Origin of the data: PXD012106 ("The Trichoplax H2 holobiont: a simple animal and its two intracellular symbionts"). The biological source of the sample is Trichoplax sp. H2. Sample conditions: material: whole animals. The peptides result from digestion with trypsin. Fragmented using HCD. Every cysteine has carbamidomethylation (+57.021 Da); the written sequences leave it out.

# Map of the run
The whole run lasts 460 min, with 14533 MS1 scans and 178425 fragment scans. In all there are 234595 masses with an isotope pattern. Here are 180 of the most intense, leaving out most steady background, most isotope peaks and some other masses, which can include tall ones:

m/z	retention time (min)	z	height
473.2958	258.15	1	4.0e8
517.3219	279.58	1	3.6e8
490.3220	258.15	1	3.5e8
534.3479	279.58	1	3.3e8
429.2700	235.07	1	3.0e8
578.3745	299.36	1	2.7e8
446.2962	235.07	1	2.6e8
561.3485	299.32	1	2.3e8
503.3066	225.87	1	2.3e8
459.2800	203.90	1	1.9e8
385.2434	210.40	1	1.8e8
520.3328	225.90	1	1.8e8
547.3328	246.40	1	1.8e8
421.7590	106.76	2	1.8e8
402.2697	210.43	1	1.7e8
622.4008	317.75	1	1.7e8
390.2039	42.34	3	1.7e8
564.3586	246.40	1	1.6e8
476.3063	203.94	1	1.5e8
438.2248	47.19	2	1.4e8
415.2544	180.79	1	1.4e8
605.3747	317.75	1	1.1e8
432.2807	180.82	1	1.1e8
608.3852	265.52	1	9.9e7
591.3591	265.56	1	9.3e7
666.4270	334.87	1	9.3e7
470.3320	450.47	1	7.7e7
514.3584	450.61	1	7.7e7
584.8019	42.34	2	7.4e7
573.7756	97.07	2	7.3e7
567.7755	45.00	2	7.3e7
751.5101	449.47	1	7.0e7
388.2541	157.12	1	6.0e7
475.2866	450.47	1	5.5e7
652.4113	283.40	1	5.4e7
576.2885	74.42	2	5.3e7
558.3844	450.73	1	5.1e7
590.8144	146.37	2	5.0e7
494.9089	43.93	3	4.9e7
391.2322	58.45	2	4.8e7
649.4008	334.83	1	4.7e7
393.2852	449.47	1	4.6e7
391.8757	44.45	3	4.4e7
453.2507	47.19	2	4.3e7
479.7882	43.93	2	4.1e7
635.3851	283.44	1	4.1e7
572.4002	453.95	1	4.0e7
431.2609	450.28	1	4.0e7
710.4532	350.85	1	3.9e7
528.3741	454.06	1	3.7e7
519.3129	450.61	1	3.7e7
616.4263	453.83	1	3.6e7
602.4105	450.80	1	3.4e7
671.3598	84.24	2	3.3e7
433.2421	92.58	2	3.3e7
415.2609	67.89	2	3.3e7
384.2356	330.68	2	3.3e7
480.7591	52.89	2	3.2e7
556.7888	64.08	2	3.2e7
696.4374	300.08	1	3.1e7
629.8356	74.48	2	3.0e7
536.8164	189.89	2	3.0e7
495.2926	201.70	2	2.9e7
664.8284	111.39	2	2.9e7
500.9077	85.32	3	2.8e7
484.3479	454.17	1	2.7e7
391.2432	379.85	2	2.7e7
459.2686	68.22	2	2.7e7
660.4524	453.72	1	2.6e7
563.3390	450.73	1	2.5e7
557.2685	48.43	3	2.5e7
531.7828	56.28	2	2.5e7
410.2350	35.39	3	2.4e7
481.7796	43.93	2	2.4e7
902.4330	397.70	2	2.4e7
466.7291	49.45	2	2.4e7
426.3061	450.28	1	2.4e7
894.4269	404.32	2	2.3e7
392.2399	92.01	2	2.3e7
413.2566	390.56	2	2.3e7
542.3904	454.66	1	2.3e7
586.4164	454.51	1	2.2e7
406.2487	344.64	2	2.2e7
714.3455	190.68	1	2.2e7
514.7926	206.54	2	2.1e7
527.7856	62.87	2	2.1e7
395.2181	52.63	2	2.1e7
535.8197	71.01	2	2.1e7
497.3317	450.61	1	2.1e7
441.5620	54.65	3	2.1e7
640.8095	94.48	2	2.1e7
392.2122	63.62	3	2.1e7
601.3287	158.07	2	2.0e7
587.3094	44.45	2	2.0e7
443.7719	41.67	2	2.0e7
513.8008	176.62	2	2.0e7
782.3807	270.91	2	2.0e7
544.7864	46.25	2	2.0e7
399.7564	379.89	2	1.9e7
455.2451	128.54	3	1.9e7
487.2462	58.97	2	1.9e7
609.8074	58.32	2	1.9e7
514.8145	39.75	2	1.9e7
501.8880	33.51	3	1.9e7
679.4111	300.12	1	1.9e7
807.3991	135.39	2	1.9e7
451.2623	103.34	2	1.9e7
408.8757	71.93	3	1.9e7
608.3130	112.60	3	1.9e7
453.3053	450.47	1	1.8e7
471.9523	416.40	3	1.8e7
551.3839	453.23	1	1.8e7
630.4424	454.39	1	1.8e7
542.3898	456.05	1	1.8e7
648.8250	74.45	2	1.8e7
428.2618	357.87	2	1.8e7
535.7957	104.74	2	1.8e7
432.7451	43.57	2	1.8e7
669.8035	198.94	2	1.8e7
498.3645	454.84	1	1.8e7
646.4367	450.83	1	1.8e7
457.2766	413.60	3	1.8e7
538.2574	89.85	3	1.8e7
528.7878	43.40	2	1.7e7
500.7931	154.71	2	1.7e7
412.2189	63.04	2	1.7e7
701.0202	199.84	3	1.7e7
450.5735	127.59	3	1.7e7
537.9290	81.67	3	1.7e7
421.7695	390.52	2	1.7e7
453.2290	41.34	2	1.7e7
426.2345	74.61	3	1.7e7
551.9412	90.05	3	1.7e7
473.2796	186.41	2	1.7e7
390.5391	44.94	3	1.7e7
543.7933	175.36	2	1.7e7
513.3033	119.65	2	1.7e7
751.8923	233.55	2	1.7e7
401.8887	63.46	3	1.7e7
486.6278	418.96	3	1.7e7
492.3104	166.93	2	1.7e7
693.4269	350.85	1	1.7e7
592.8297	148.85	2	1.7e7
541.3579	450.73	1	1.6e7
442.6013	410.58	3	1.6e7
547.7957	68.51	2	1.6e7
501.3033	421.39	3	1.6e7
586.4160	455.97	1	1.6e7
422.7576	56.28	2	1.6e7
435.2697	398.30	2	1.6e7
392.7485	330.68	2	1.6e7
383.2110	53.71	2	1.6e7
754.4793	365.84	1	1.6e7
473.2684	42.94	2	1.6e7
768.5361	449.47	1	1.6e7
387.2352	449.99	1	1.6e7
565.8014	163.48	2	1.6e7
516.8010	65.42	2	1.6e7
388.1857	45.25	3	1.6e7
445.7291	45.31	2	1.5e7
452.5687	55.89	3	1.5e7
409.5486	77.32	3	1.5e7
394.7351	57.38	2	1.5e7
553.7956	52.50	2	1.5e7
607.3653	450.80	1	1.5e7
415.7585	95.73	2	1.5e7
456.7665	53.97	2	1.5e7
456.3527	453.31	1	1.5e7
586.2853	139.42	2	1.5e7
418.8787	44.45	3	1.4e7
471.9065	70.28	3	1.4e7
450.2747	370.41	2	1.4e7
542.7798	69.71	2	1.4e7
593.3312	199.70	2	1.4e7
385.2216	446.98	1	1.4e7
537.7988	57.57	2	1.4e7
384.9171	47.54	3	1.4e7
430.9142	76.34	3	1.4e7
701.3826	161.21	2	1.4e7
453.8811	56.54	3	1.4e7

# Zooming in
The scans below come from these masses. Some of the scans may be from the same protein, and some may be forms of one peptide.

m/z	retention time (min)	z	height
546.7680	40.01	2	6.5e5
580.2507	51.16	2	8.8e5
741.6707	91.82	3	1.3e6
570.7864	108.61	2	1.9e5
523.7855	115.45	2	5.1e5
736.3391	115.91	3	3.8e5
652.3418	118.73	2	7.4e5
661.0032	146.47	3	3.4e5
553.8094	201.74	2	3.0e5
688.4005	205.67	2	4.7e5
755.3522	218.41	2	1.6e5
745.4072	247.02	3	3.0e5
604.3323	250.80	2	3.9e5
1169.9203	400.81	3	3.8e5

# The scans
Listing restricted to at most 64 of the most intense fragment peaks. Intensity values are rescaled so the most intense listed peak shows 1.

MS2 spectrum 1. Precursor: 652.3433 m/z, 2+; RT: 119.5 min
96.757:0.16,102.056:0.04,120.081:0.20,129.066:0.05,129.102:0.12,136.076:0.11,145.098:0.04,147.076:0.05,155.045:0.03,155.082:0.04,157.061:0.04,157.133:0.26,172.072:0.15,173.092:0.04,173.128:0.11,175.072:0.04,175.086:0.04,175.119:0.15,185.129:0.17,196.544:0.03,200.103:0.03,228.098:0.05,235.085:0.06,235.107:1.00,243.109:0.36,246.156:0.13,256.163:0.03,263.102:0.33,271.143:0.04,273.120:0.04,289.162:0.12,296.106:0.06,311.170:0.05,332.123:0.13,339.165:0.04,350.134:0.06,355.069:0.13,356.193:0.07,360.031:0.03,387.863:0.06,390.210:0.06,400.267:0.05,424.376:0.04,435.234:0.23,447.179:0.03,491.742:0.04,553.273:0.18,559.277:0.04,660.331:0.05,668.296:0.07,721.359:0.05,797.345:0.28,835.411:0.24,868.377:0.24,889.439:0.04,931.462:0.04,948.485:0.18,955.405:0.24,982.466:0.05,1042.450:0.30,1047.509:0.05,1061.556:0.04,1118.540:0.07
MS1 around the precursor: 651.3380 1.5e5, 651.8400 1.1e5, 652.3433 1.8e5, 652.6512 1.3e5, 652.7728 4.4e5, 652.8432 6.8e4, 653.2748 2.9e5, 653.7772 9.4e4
ID: GNALINSAQPYR
Confidence: 99%
Protein: MAM domain-containing protein (TRIADDRAFT_59475, B3S5U1, Trichoplax adhaerens)
Fragment annotation:
immonium Y: 136.076
b2-NH3: 155.045
b2: 172.072
y1: 175.119
b3: 243.109
int. NSA: 273.120
b4-NH3: 339.165
b4: 356.193
y3: 435.234
y6: 721.359
y7: 835.411
y8-NH3: 931.462
y8: 948.485
y9: 1061.556
Likely co-fragmented peptide: DFSSAEDYTGGR, 2+, precursor 652.77. Ions: b2 263.102, y3 289.162, b3 350.134, y4 390.210, y5 553.273, y6 668.296, y7 797.345, y8 868.377, y10 1042.450

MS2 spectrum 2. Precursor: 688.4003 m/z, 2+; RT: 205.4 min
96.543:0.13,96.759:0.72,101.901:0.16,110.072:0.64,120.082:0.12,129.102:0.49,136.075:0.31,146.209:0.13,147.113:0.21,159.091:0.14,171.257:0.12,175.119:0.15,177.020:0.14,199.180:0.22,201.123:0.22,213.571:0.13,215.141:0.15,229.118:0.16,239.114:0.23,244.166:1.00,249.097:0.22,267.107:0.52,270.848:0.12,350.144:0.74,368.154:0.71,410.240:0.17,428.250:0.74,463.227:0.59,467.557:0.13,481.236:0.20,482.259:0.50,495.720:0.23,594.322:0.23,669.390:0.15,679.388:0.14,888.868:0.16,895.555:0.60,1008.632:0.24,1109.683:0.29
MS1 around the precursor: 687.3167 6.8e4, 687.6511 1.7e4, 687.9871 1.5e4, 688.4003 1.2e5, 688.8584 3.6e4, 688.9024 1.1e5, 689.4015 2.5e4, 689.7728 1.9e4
ID: [+42.0106]-SHTILLIQPSPK
Confidence: 99%
Protein: Enhancer of rudimentary homolog (TRIADDRAFT_26253, B3S0H7, Trichoplax adhaerens)
Fragment annotation:
immonium H: 110.072
y1-H2O: 129.102
y1: 147.113
a2: 239.114
y2: 244.166
b2-H2O: 249.097
b2: 267.107
b3-H2O: 350.144
b3: 368.154
y4-H2O: 410.240
y4: 428.250
b4-H2O: 463.227
b4: 481.236
b5: 594.322
y6: 669.390
p-H2O^2+: 679.388
y8: 895.555
y9: 1008.632
y10: 1109.683

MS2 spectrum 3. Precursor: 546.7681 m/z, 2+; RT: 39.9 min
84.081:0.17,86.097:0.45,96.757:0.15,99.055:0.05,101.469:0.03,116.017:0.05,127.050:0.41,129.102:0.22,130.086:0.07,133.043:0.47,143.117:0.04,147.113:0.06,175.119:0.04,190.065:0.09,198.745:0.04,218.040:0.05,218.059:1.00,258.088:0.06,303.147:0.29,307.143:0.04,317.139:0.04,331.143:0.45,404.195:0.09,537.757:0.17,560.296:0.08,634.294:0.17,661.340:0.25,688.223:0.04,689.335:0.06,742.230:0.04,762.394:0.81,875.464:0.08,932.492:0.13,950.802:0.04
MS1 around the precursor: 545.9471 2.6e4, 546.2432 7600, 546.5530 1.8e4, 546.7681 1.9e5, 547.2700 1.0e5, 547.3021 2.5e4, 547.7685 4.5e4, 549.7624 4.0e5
ID: CGITTRPCK
Confidence: 99%
Protein: MAM domain-containing protein (TRIADDRAFT_59475, B3S5U1, Trichoplax adhaerens)
Fragment annotation:
immonium K-NH3: 84.081
immonium L/I: 86.097
y1-H2O: 129.102
y1-NH3: 130.086
a1: 133.043
y1: 147.113
a2: 190.065
b2: 218.059
int. PC: 258.088
a3: 303.147
y2: 307.143
b3: 331.143
y3: 404.195
p-H2O^2+: 537.757
y4: 560.296
y5: 661.340
b6: 689.335
y6: 762.394
y7: 875.464
y8: 932.492

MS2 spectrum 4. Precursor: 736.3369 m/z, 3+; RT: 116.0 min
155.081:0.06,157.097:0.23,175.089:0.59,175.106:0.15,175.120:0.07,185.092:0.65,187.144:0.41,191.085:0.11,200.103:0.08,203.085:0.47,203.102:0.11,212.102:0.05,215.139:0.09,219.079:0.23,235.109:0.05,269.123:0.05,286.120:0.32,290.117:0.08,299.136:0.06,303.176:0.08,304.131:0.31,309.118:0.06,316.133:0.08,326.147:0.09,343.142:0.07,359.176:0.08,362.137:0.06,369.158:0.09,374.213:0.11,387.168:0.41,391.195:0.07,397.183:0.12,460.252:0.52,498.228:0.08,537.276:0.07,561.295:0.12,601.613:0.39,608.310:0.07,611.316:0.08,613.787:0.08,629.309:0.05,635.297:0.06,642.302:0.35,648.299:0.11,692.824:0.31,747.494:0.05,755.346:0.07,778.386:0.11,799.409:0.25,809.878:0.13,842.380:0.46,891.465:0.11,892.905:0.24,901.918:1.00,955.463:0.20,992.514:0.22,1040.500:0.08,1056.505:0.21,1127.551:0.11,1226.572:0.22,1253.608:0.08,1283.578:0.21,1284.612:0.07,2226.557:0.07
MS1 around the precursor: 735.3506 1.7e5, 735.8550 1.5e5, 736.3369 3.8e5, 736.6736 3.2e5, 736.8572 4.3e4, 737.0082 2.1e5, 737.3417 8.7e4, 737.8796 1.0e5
ID: AMTTPSSFTGPTNDHTTPSTR
Confidence: 99%
Protein: MAM domain-containing protein (TRIADDRAFT_59475, B3S5U1, Trichoplax adhaerens)
Fragment annotation:
int. GP: 155.081
int. PS-CO: 157.097
a2: 175.089
int. TT-CO: 175.106
y1: 175.120
int. PS: 185.092
b2: 203.085
int. TT: 203.102
int. SF: 235.109
b3-H2O: 286.120
b3: 304.131
b4-H2O: 387.168
y7-H2O^2+: 391.195
y4: 460.252
y5: 561.295
y11^2+: 613.787
y18^3+: 635.297
y12^2+: 642.302
y13^2+: 692.824
y7: 799.409
y15^2+: 809.878
y17-H2O^2+: 892.905
y17^2+: 901.918
y11: 1226.572
y12: 1283.578

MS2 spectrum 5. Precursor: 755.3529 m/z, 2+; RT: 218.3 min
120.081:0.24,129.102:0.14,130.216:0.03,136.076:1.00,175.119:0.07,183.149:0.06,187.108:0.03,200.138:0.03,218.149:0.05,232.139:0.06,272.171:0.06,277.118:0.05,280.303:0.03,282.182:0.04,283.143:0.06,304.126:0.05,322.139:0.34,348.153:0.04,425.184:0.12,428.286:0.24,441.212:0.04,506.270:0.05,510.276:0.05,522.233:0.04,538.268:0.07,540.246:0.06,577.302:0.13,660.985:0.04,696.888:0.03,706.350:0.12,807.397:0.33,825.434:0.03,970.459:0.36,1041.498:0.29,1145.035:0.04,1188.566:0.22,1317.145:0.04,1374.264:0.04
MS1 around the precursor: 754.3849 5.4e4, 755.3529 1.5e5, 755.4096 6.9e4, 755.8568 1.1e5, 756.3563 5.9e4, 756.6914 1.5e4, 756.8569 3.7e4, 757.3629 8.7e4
ID: TGYFAYTEASFPR
Confidence: 99%
Protein: MAM domain-containing protein (TRIADDRAFT_59475, B3S5U1, Trichoplax adhaerens)
Fragment annotation:
immonium F: 120.081
immonium Y: 136.076
y1: 175.119
y2: 272.171
b3-H2O: 304.126
b3: 322.139
y4: 506.270
b5-H2O: 522.233
b5: 540.246
y5: 577.302
y6: 706.350
y7: 807.397
y8: 970.459
y9: 1041.498
y10: 1188.566

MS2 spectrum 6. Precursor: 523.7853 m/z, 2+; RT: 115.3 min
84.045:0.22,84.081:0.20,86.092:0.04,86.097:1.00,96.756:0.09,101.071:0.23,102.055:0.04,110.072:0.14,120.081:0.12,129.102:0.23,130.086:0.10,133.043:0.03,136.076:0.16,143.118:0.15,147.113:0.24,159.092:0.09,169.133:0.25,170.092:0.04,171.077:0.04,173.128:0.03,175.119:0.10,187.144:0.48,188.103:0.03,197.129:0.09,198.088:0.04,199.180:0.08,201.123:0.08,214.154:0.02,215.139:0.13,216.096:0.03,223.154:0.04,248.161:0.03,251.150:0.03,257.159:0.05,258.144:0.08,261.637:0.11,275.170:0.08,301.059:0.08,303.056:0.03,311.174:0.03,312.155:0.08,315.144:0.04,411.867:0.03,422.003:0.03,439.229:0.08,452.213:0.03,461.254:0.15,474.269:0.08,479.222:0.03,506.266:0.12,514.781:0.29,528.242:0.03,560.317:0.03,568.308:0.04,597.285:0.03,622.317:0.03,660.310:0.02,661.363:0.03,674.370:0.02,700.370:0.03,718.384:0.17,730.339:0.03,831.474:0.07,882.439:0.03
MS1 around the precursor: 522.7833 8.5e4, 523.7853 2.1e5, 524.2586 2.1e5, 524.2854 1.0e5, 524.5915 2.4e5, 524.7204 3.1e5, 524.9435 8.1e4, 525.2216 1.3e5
ID: QSLGTVWQK
Confidence: 99%
Protein: MAM domain-containing protein (TRIADDRAFT_59475, B3S5U1, Trichoplax adhaerens)
Fragment annotation:
immonium Q-NH3: 84.045
immonium K-NH3: 84.081
immonium L/I: 86.097
a1: 101.071
y1-H2O: 129.102
y1-NH3: 130.086
y1: 147.113
immonium W: 159.092
int. SL-CO: 173.128
a2: 188.103
b2-H2O: 198.088
int. SL: 201.123
b2: 216.096
y2-H2O: 257.159
y2-NH3: 258.144
y2: 275.170
b3-H2O: 311.174
b3-NH3: 312.155
int. WQ: 315.144
p-H2O^2+: 514.781
y4: 560.317
b6-H2O: 568.308
y5: 661.363
y6-H2O: 700.370
y6: 718.384
y7: 831.474
b8-H2O: 882.439

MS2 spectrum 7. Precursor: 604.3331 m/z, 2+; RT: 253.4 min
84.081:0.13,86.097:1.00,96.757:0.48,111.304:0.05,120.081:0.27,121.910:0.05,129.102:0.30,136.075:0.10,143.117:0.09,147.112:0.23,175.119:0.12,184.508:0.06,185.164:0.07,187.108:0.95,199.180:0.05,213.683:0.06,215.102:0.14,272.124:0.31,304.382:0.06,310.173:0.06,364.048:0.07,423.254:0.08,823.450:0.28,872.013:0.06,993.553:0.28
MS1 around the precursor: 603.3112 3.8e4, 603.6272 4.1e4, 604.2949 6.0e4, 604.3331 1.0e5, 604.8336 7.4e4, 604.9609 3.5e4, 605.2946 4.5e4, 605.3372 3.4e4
ID: DVGILESALYK
Confidence: 99%
Protein: MAM domain-containing protein (TRIADDRAFT_59475, B3S5U1, Trichoplax adhaerens)
Fragment annotation:
immonium K-NH3: 84.081
immonium L/I: 86.097
y1-H2O: 129.102
immonium Y: 136.075
y1: 147.112
a2: 187.108
b2: 215.102
b3: 272.124
y2: 310.173
y3: 423.254
y7: 823.450
y9: 993.553

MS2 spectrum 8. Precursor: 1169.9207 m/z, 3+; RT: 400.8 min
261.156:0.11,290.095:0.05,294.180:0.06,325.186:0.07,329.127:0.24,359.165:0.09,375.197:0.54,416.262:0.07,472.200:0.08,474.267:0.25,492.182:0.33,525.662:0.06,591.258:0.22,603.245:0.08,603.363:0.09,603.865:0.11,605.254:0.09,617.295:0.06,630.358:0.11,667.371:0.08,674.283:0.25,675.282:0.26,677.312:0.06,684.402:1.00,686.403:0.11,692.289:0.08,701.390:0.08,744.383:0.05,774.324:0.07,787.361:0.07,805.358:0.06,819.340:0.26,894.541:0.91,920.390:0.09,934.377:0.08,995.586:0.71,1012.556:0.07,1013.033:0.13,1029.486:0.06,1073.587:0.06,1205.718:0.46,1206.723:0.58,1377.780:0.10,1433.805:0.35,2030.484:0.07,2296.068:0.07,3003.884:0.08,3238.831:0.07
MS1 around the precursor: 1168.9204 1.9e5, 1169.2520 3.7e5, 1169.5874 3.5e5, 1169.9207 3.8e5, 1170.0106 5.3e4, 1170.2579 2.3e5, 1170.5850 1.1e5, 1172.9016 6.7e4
ID: SISSDMAIDDVVFTPACYVGGNPITPLPLVNNK selected as M+3
Confidence: 90%
Protein: MAM domain-containing protein (TRIADDRAFT_59475, B3S5U1, Trichoplax adhaerens)
Fragment annotation:
y2: 261.156
int. SSD: 290.095
y5^2+: 294.180
int. NPI: 325.186
int. PAC: 329.127
y3: 375.197
b5-H2O: 472.200
y4: 474.267
int. PACYV: 591.258
b6-H2O: 603.245
y11^2+: 603.363
y11^2+ isotope: 603.865
y6-NH3: 667.371
b7-H2O: 674.283
b7-H2O isotope: 675.282
y6: 684.402
b7: 692.289
b8-H2O: 787.361
y8: 894.541
b9: 920.390
y9: 995.586
y11: 1205.718
y11 isotope: 1206.723
y14: 1433.805

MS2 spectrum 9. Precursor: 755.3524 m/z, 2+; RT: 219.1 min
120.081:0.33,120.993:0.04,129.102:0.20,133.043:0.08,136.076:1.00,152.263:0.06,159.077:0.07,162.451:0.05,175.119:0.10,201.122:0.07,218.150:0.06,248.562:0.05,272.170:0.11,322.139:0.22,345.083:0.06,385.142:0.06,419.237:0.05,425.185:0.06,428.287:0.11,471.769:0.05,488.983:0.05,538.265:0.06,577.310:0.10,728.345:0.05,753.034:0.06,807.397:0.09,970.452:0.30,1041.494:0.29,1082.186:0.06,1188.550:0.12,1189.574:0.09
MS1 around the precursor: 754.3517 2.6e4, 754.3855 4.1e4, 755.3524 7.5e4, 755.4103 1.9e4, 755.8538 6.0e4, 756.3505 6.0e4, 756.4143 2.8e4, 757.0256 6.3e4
The same precursor as scan 5. Recurring here: that scan's b3, y1, y2, y5, y7, y8, y9 and y10.
ID: TGYFAYTEASFPR
Confidence: 99%
Protein: MAM domain-containing protein (TRIADDRAFT_59475, B3S5U1, Trichoplax adhaerens)
Fragment annotation:
immonium F: 120.081
immonium Y: 136.076
b2: 159.077
y1: 175.119
y2: 272.170
b3: 322.139
y3: 419.237
y5: 577.310
y7: 807.397
y8: 970.452
y9: 1041.494
y10: 1188.550

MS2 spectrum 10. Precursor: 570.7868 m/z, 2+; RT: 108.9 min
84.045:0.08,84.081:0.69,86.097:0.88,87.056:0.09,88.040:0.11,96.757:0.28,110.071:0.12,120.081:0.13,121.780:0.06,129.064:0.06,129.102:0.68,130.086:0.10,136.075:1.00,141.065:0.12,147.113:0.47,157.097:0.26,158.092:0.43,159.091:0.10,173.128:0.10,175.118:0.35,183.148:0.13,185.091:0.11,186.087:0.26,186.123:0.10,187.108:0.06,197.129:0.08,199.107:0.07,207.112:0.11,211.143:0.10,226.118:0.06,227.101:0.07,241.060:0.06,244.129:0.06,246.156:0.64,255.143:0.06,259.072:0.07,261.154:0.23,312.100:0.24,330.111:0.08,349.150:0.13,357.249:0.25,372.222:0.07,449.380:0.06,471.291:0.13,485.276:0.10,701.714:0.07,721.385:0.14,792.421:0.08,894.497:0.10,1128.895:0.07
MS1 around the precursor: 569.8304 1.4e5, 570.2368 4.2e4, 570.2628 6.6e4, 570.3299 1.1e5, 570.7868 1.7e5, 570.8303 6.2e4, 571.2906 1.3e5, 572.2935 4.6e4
ID: NAYAYSPLNK
Confidence: 99%
Protein: Enhancer of rudimentary homolog (TRIADDRAFT_26253, B3S0H7, Trichoplax adhaerens)
Fragment annotation:
immonium K-NH3: 84.081
immonium L/I: 86.097
a1: 87.056
y1-H2O: 129.102
y1-NH3: 130.086
immonium Y: 136.075
y1: 147.113
int. SP-CO: 157.097
a2: 158.092
int. PL-CO: 183.148
int. SP: 185.091
b2: 186.087
int. PL: 211.143
y2-NH3: 244.129
y2: 261.154
b3: 349.150
y4: 471.291
y6: 721.385
y7: 792.421

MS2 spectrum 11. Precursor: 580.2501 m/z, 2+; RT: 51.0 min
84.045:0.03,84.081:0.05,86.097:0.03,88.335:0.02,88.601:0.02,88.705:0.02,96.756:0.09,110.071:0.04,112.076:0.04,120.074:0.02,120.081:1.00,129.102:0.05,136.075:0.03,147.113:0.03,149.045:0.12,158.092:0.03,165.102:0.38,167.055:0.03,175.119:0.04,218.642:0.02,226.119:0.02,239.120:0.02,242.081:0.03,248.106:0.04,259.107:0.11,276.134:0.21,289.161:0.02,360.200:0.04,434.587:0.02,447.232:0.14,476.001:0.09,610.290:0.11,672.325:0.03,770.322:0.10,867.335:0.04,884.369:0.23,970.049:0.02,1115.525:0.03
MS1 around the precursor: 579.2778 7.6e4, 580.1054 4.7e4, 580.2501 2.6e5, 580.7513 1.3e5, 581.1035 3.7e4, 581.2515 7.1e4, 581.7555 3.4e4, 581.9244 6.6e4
ID: FQNCYSANR
Confidence: 99%
Protein: MAM domain-containing protein (TRIADDRAFT_59475, B3S5U1, Trichoplax adhaerens)
Fragment annotation:
immonium Q-NH3: 84.045
immonium F: 120.081
immonium Y: 136.075
y1-NH3: 158.092
y1: 175.119
b2-NH3: 259.107
b2: 276.134
y2: 289.161
y3: 360.200
y4: 447.232
y5: 610.290
y6: 770.322
y7-NH3: 867.335
y7: 884.369

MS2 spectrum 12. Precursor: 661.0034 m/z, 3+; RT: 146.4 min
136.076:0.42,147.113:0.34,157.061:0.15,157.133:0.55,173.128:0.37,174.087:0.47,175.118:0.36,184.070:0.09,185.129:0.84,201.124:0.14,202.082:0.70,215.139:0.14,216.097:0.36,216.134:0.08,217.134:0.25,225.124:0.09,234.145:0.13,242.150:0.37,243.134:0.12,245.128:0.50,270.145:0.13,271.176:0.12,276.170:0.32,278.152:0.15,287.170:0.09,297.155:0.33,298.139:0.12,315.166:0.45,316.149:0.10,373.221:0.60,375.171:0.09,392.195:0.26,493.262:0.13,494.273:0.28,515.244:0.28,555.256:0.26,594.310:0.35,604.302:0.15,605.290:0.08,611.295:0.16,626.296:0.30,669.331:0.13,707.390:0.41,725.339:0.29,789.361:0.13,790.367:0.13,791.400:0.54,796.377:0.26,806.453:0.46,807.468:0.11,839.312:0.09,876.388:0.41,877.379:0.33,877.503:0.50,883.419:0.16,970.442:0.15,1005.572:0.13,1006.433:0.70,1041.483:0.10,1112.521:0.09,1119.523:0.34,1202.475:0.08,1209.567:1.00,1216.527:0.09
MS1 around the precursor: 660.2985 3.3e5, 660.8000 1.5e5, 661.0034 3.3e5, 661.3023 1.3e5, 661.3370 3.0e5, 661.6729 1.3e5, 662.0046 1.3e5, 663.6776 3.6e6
ID: IASQPFKPAASSANCYLR
Confidence: 99%
Protein: MAM domain-containing protein (TRIADDRAFT_59475, B3S5U1, Trichoplax adhaerens)
Fragment annotation:
immonium Y: 136.076
a2: 157.133
y1: 175.118
b2: 185.129
y2-NH3: 271.176
int. PFK: 373.221
y11^2+: 605.290
y4: 611.295
y12^2+: 669.331
y5: 725.339
y14^2+: 791.400
y6: 796.377
y7: 883.419
y8: 970.442
y9: 1041.483
y10: 1112.521
y11: 1209.567
Likely co-fragmented peptide: NSLESYAYNMK, 2+, precursor 660.30. Ions: y1 147.113, b2 202.082, y2 278.152, b3 315.166, y3 392.195, y4 555.256, y5 626.296, y6 789.361, y7 876.388

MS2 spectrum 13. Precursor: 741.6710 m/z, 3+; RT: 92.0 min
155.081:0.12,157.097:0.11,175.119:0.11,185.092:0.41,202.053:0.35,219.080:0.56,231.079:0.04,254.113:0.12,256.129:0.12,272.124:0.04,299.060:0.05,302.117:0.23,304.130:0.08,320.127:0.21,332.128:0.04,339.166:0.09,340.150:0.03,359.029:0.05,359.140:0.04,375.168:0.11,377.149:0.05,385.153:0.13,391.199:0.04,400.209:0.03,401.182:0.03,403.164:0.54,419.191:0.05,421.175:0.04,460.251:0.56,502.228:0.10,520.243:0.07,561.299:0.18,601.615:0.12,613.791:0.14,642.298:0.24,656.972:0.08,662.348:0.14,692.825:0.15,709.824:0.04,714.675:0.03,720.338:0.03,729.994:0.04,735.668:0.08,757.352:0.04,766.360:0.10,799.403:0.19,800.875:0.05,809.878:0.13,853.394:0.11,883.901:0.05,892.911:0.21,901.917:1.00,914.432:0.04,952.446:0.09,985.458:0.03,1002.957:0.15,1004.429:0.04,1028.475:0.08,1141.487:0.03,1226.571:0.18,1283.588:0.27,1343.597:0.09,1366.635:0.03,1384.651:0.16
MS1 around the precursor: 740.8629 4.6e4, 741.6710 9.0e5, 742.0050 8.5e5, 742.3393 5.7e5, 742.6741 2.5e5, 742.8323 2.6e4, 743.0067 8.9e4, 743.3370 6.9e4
Relative to scan 4, the neutral mass is about 16.00 Da heavier. Shared peaks include that scan's y7, y11, y11^2+, y12, y12^2+, y13^2+, y15^2+ and y17^2+. Shifted by that mass: that scan's b3 to 320.127.
ID: AM[+15.9949]TTPSSFTGPTNDHTTPSTR
Confidence: 99%
Protein: MAM domain-containing protein (TRIADDRAFT_59475, B3S5U1, Trichoplax adhaerens)
Fragment annotation:
b2-CH4SO: 155.081
int. PS-CO: 157.097
y1: 175.119
int. PS: 185.092
b2: 219.080
int. PSS-H2O: 254.113
b3-CH4SO: 256.129
int. PSS: 272.124
b3-H2O: 302.117
b3: 320.127
y7-H2O^2+: 391.199
y7^2+: 400.209
b4-H2O: 403.164
int. PSSF: 419.191
b4: 421.175
y4: 460.251
int. PSSFT: 520.243
y5: 561.299
y11^2+: 613.791
y12^2+: 642.298
y6: 662.348
y13^2+: 692.825
p-CH4SO^3+: 720.338
p-H2O^3+: 735.668
y14-H2O^2+: 757.352
y14^2+: 766.360
y7: 799.403
y15-H2O^2+: 800.875
y15^2+: 809.878
y16^2+: 853.394
y17-H2O^2+: 892.911
y17^2+: 901.917
y8: 914.432
y18^2+: 952.446
y19^2+: 1002.957
y9: 1028.475
y11: 1226.571
y12: 1283.588
y13-H2O: 1366.635
y13: 1384.651

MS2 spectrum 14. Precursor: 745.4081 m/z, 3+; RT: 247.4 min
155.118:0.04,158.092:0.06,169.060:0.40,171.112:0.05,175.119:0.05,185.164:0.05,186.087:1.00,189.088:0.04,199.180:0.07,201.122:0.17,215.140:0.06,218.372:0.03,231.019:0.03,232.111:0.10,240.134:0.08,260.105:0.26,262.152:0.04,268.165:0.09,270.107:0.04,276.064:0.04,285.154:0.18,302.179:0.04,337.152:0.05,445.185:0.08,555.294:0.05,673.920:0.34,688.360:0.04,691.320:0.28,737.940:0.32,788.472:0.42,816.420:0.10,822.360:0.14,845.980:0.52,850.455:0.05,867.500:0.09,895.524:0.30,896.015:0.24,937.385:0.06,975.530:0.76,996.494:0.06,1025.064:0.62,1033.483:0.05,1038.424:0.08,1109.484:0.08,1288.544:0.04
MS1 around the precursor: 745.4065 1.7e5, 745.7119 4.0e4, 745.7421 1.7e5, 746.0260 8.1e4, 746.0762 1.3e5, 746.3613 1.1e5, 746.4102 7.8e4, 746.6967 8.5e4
ID: no reliable match

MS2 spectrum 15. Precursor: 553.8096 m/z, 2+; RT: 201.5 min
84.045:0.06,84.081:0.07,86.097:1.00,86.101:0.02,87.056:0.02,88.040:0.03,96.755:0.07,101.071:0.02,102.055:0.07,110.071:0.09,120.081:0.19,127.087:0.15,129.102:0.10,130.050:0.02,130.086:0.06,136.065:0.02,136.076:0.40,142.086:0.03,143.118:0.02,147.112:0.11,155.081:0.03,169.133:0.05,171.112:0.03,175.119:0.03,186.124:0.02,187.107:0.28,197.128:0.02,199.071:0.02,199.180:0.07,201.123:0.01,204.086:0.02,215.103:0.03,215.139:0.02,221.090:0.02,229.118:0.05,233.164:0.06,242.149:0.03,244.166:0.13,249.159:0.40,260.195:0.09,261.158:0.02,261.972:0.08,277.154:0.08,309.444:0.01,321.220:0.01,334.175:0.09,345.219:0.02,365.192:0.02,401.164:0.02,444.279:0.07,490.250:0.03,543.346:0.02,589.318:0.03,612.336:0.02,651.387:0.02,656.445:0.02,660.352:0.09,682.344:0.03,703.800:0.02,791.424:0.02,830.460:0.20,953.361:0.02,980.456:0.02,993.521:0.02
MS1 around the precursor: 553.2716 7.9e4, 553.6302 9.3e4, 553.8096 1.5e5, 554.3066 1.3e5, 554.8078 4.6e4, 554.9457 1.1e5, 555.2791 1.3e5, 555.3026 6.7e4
ID: LYGLAVDDIK
Confidence: 99%
Protein: MAM domain-containing protein (TRIADDRAFT_59475, B3S5U1, Trichoplax adhaerens)
Fragment annotation:
immonium K-NH3: 84.081
immonium L/I: 86.097
immonium D: 88.040
y1-H2O: 129.102
y1-NH3: 130.086
immonium Y: 136.076
int. GL-CO: 143.118
y1: 147.112
int. GL: 171.112
int. VD-CO: 187.107
int. DI-CO: 201.123
int. VD: 215.103
int. YG: 221.090
int. DI: 229.118
int. GLA: 242.149
a2: 249.159
y2: 260.195
b2: 277.154
b3: 334.175
int. AVDD: 401.164
y4: 490.250
y5: 589.318
y6: 660.352
y8: 830.460
y9: 993.521

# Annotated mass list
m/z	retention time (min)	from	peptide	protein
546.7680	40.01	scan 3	CGITTRPCK	MAM domain-containing protein (B3S5U1)
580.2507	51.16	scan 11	FQNCYSANR	MAM domain-containing protein (B3S5U1)
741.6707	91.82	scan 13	AM[+15.9949]TTPSSFTGPTNDHTTPSTR	MAM domain-containing protein (B3S5U1)
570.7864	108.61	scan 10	NAYAYSPLNK	Enhancer of rudimentary homolog (B3S0H7)
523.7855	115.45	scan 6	QSLGTVWQK	MAM domain-containing protein (B3S5U1)
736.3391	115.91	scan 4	AMTTPSSFTGPTNDHTTPSTR	MAM domain-containing protein (B3S5U1)
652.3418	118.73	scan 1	GNALINSAQPYR	MAM domain-containing protein (B3S5U1)
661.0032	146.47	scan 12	IASQPFKPAASSANCYLR	MAM domain-containing protein (B3S5U1)
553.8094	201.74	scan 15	LYGLAVDDIK	MAM domain-containing protein (B3S5U1)
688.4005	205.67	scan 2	[+42.0106]-SHTILLIQPSPK	Enhancer of rudimentary homolog (B3S0H7)
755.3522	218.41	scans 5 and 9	TGYFAYTEASFPR	MAM domain-containing protein (B3S5U1)
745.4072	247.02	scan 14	unassigned	-
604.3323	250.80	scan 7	DVGILESALYK	MAM domain-containing protein (B3S5U1)
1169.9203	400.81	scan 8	SISSDMAIDDVVFTPACYVGGNPITPLPLVNNK selected as M+3	MAM domain-containing protein (B3S5U1)

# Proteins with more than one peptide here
- Scans 1, 3, 4, 5, 6, 7, 8, 9, 11, 12, 13 and 15: 10 peptides of MAM domain-containing protein (TRIADDRAFT_59475, B3S5U1, Trichoplax adhaerens). These scans cover residues 3467-3484, 3691-3701, 3776-3794, 3860-3893, 3940-3948, 3959-3970, 3980-4012 and 4052-4060 of its 4196 residues.
- Scans 2 and 10: 2 peptides of Enhancer of rudimentary homolog (TRIADDRAFT_26253, B3S0H7, Trichoplax adhaerens). These scans cover residues 1-12 and 74-83 of its 100 residues.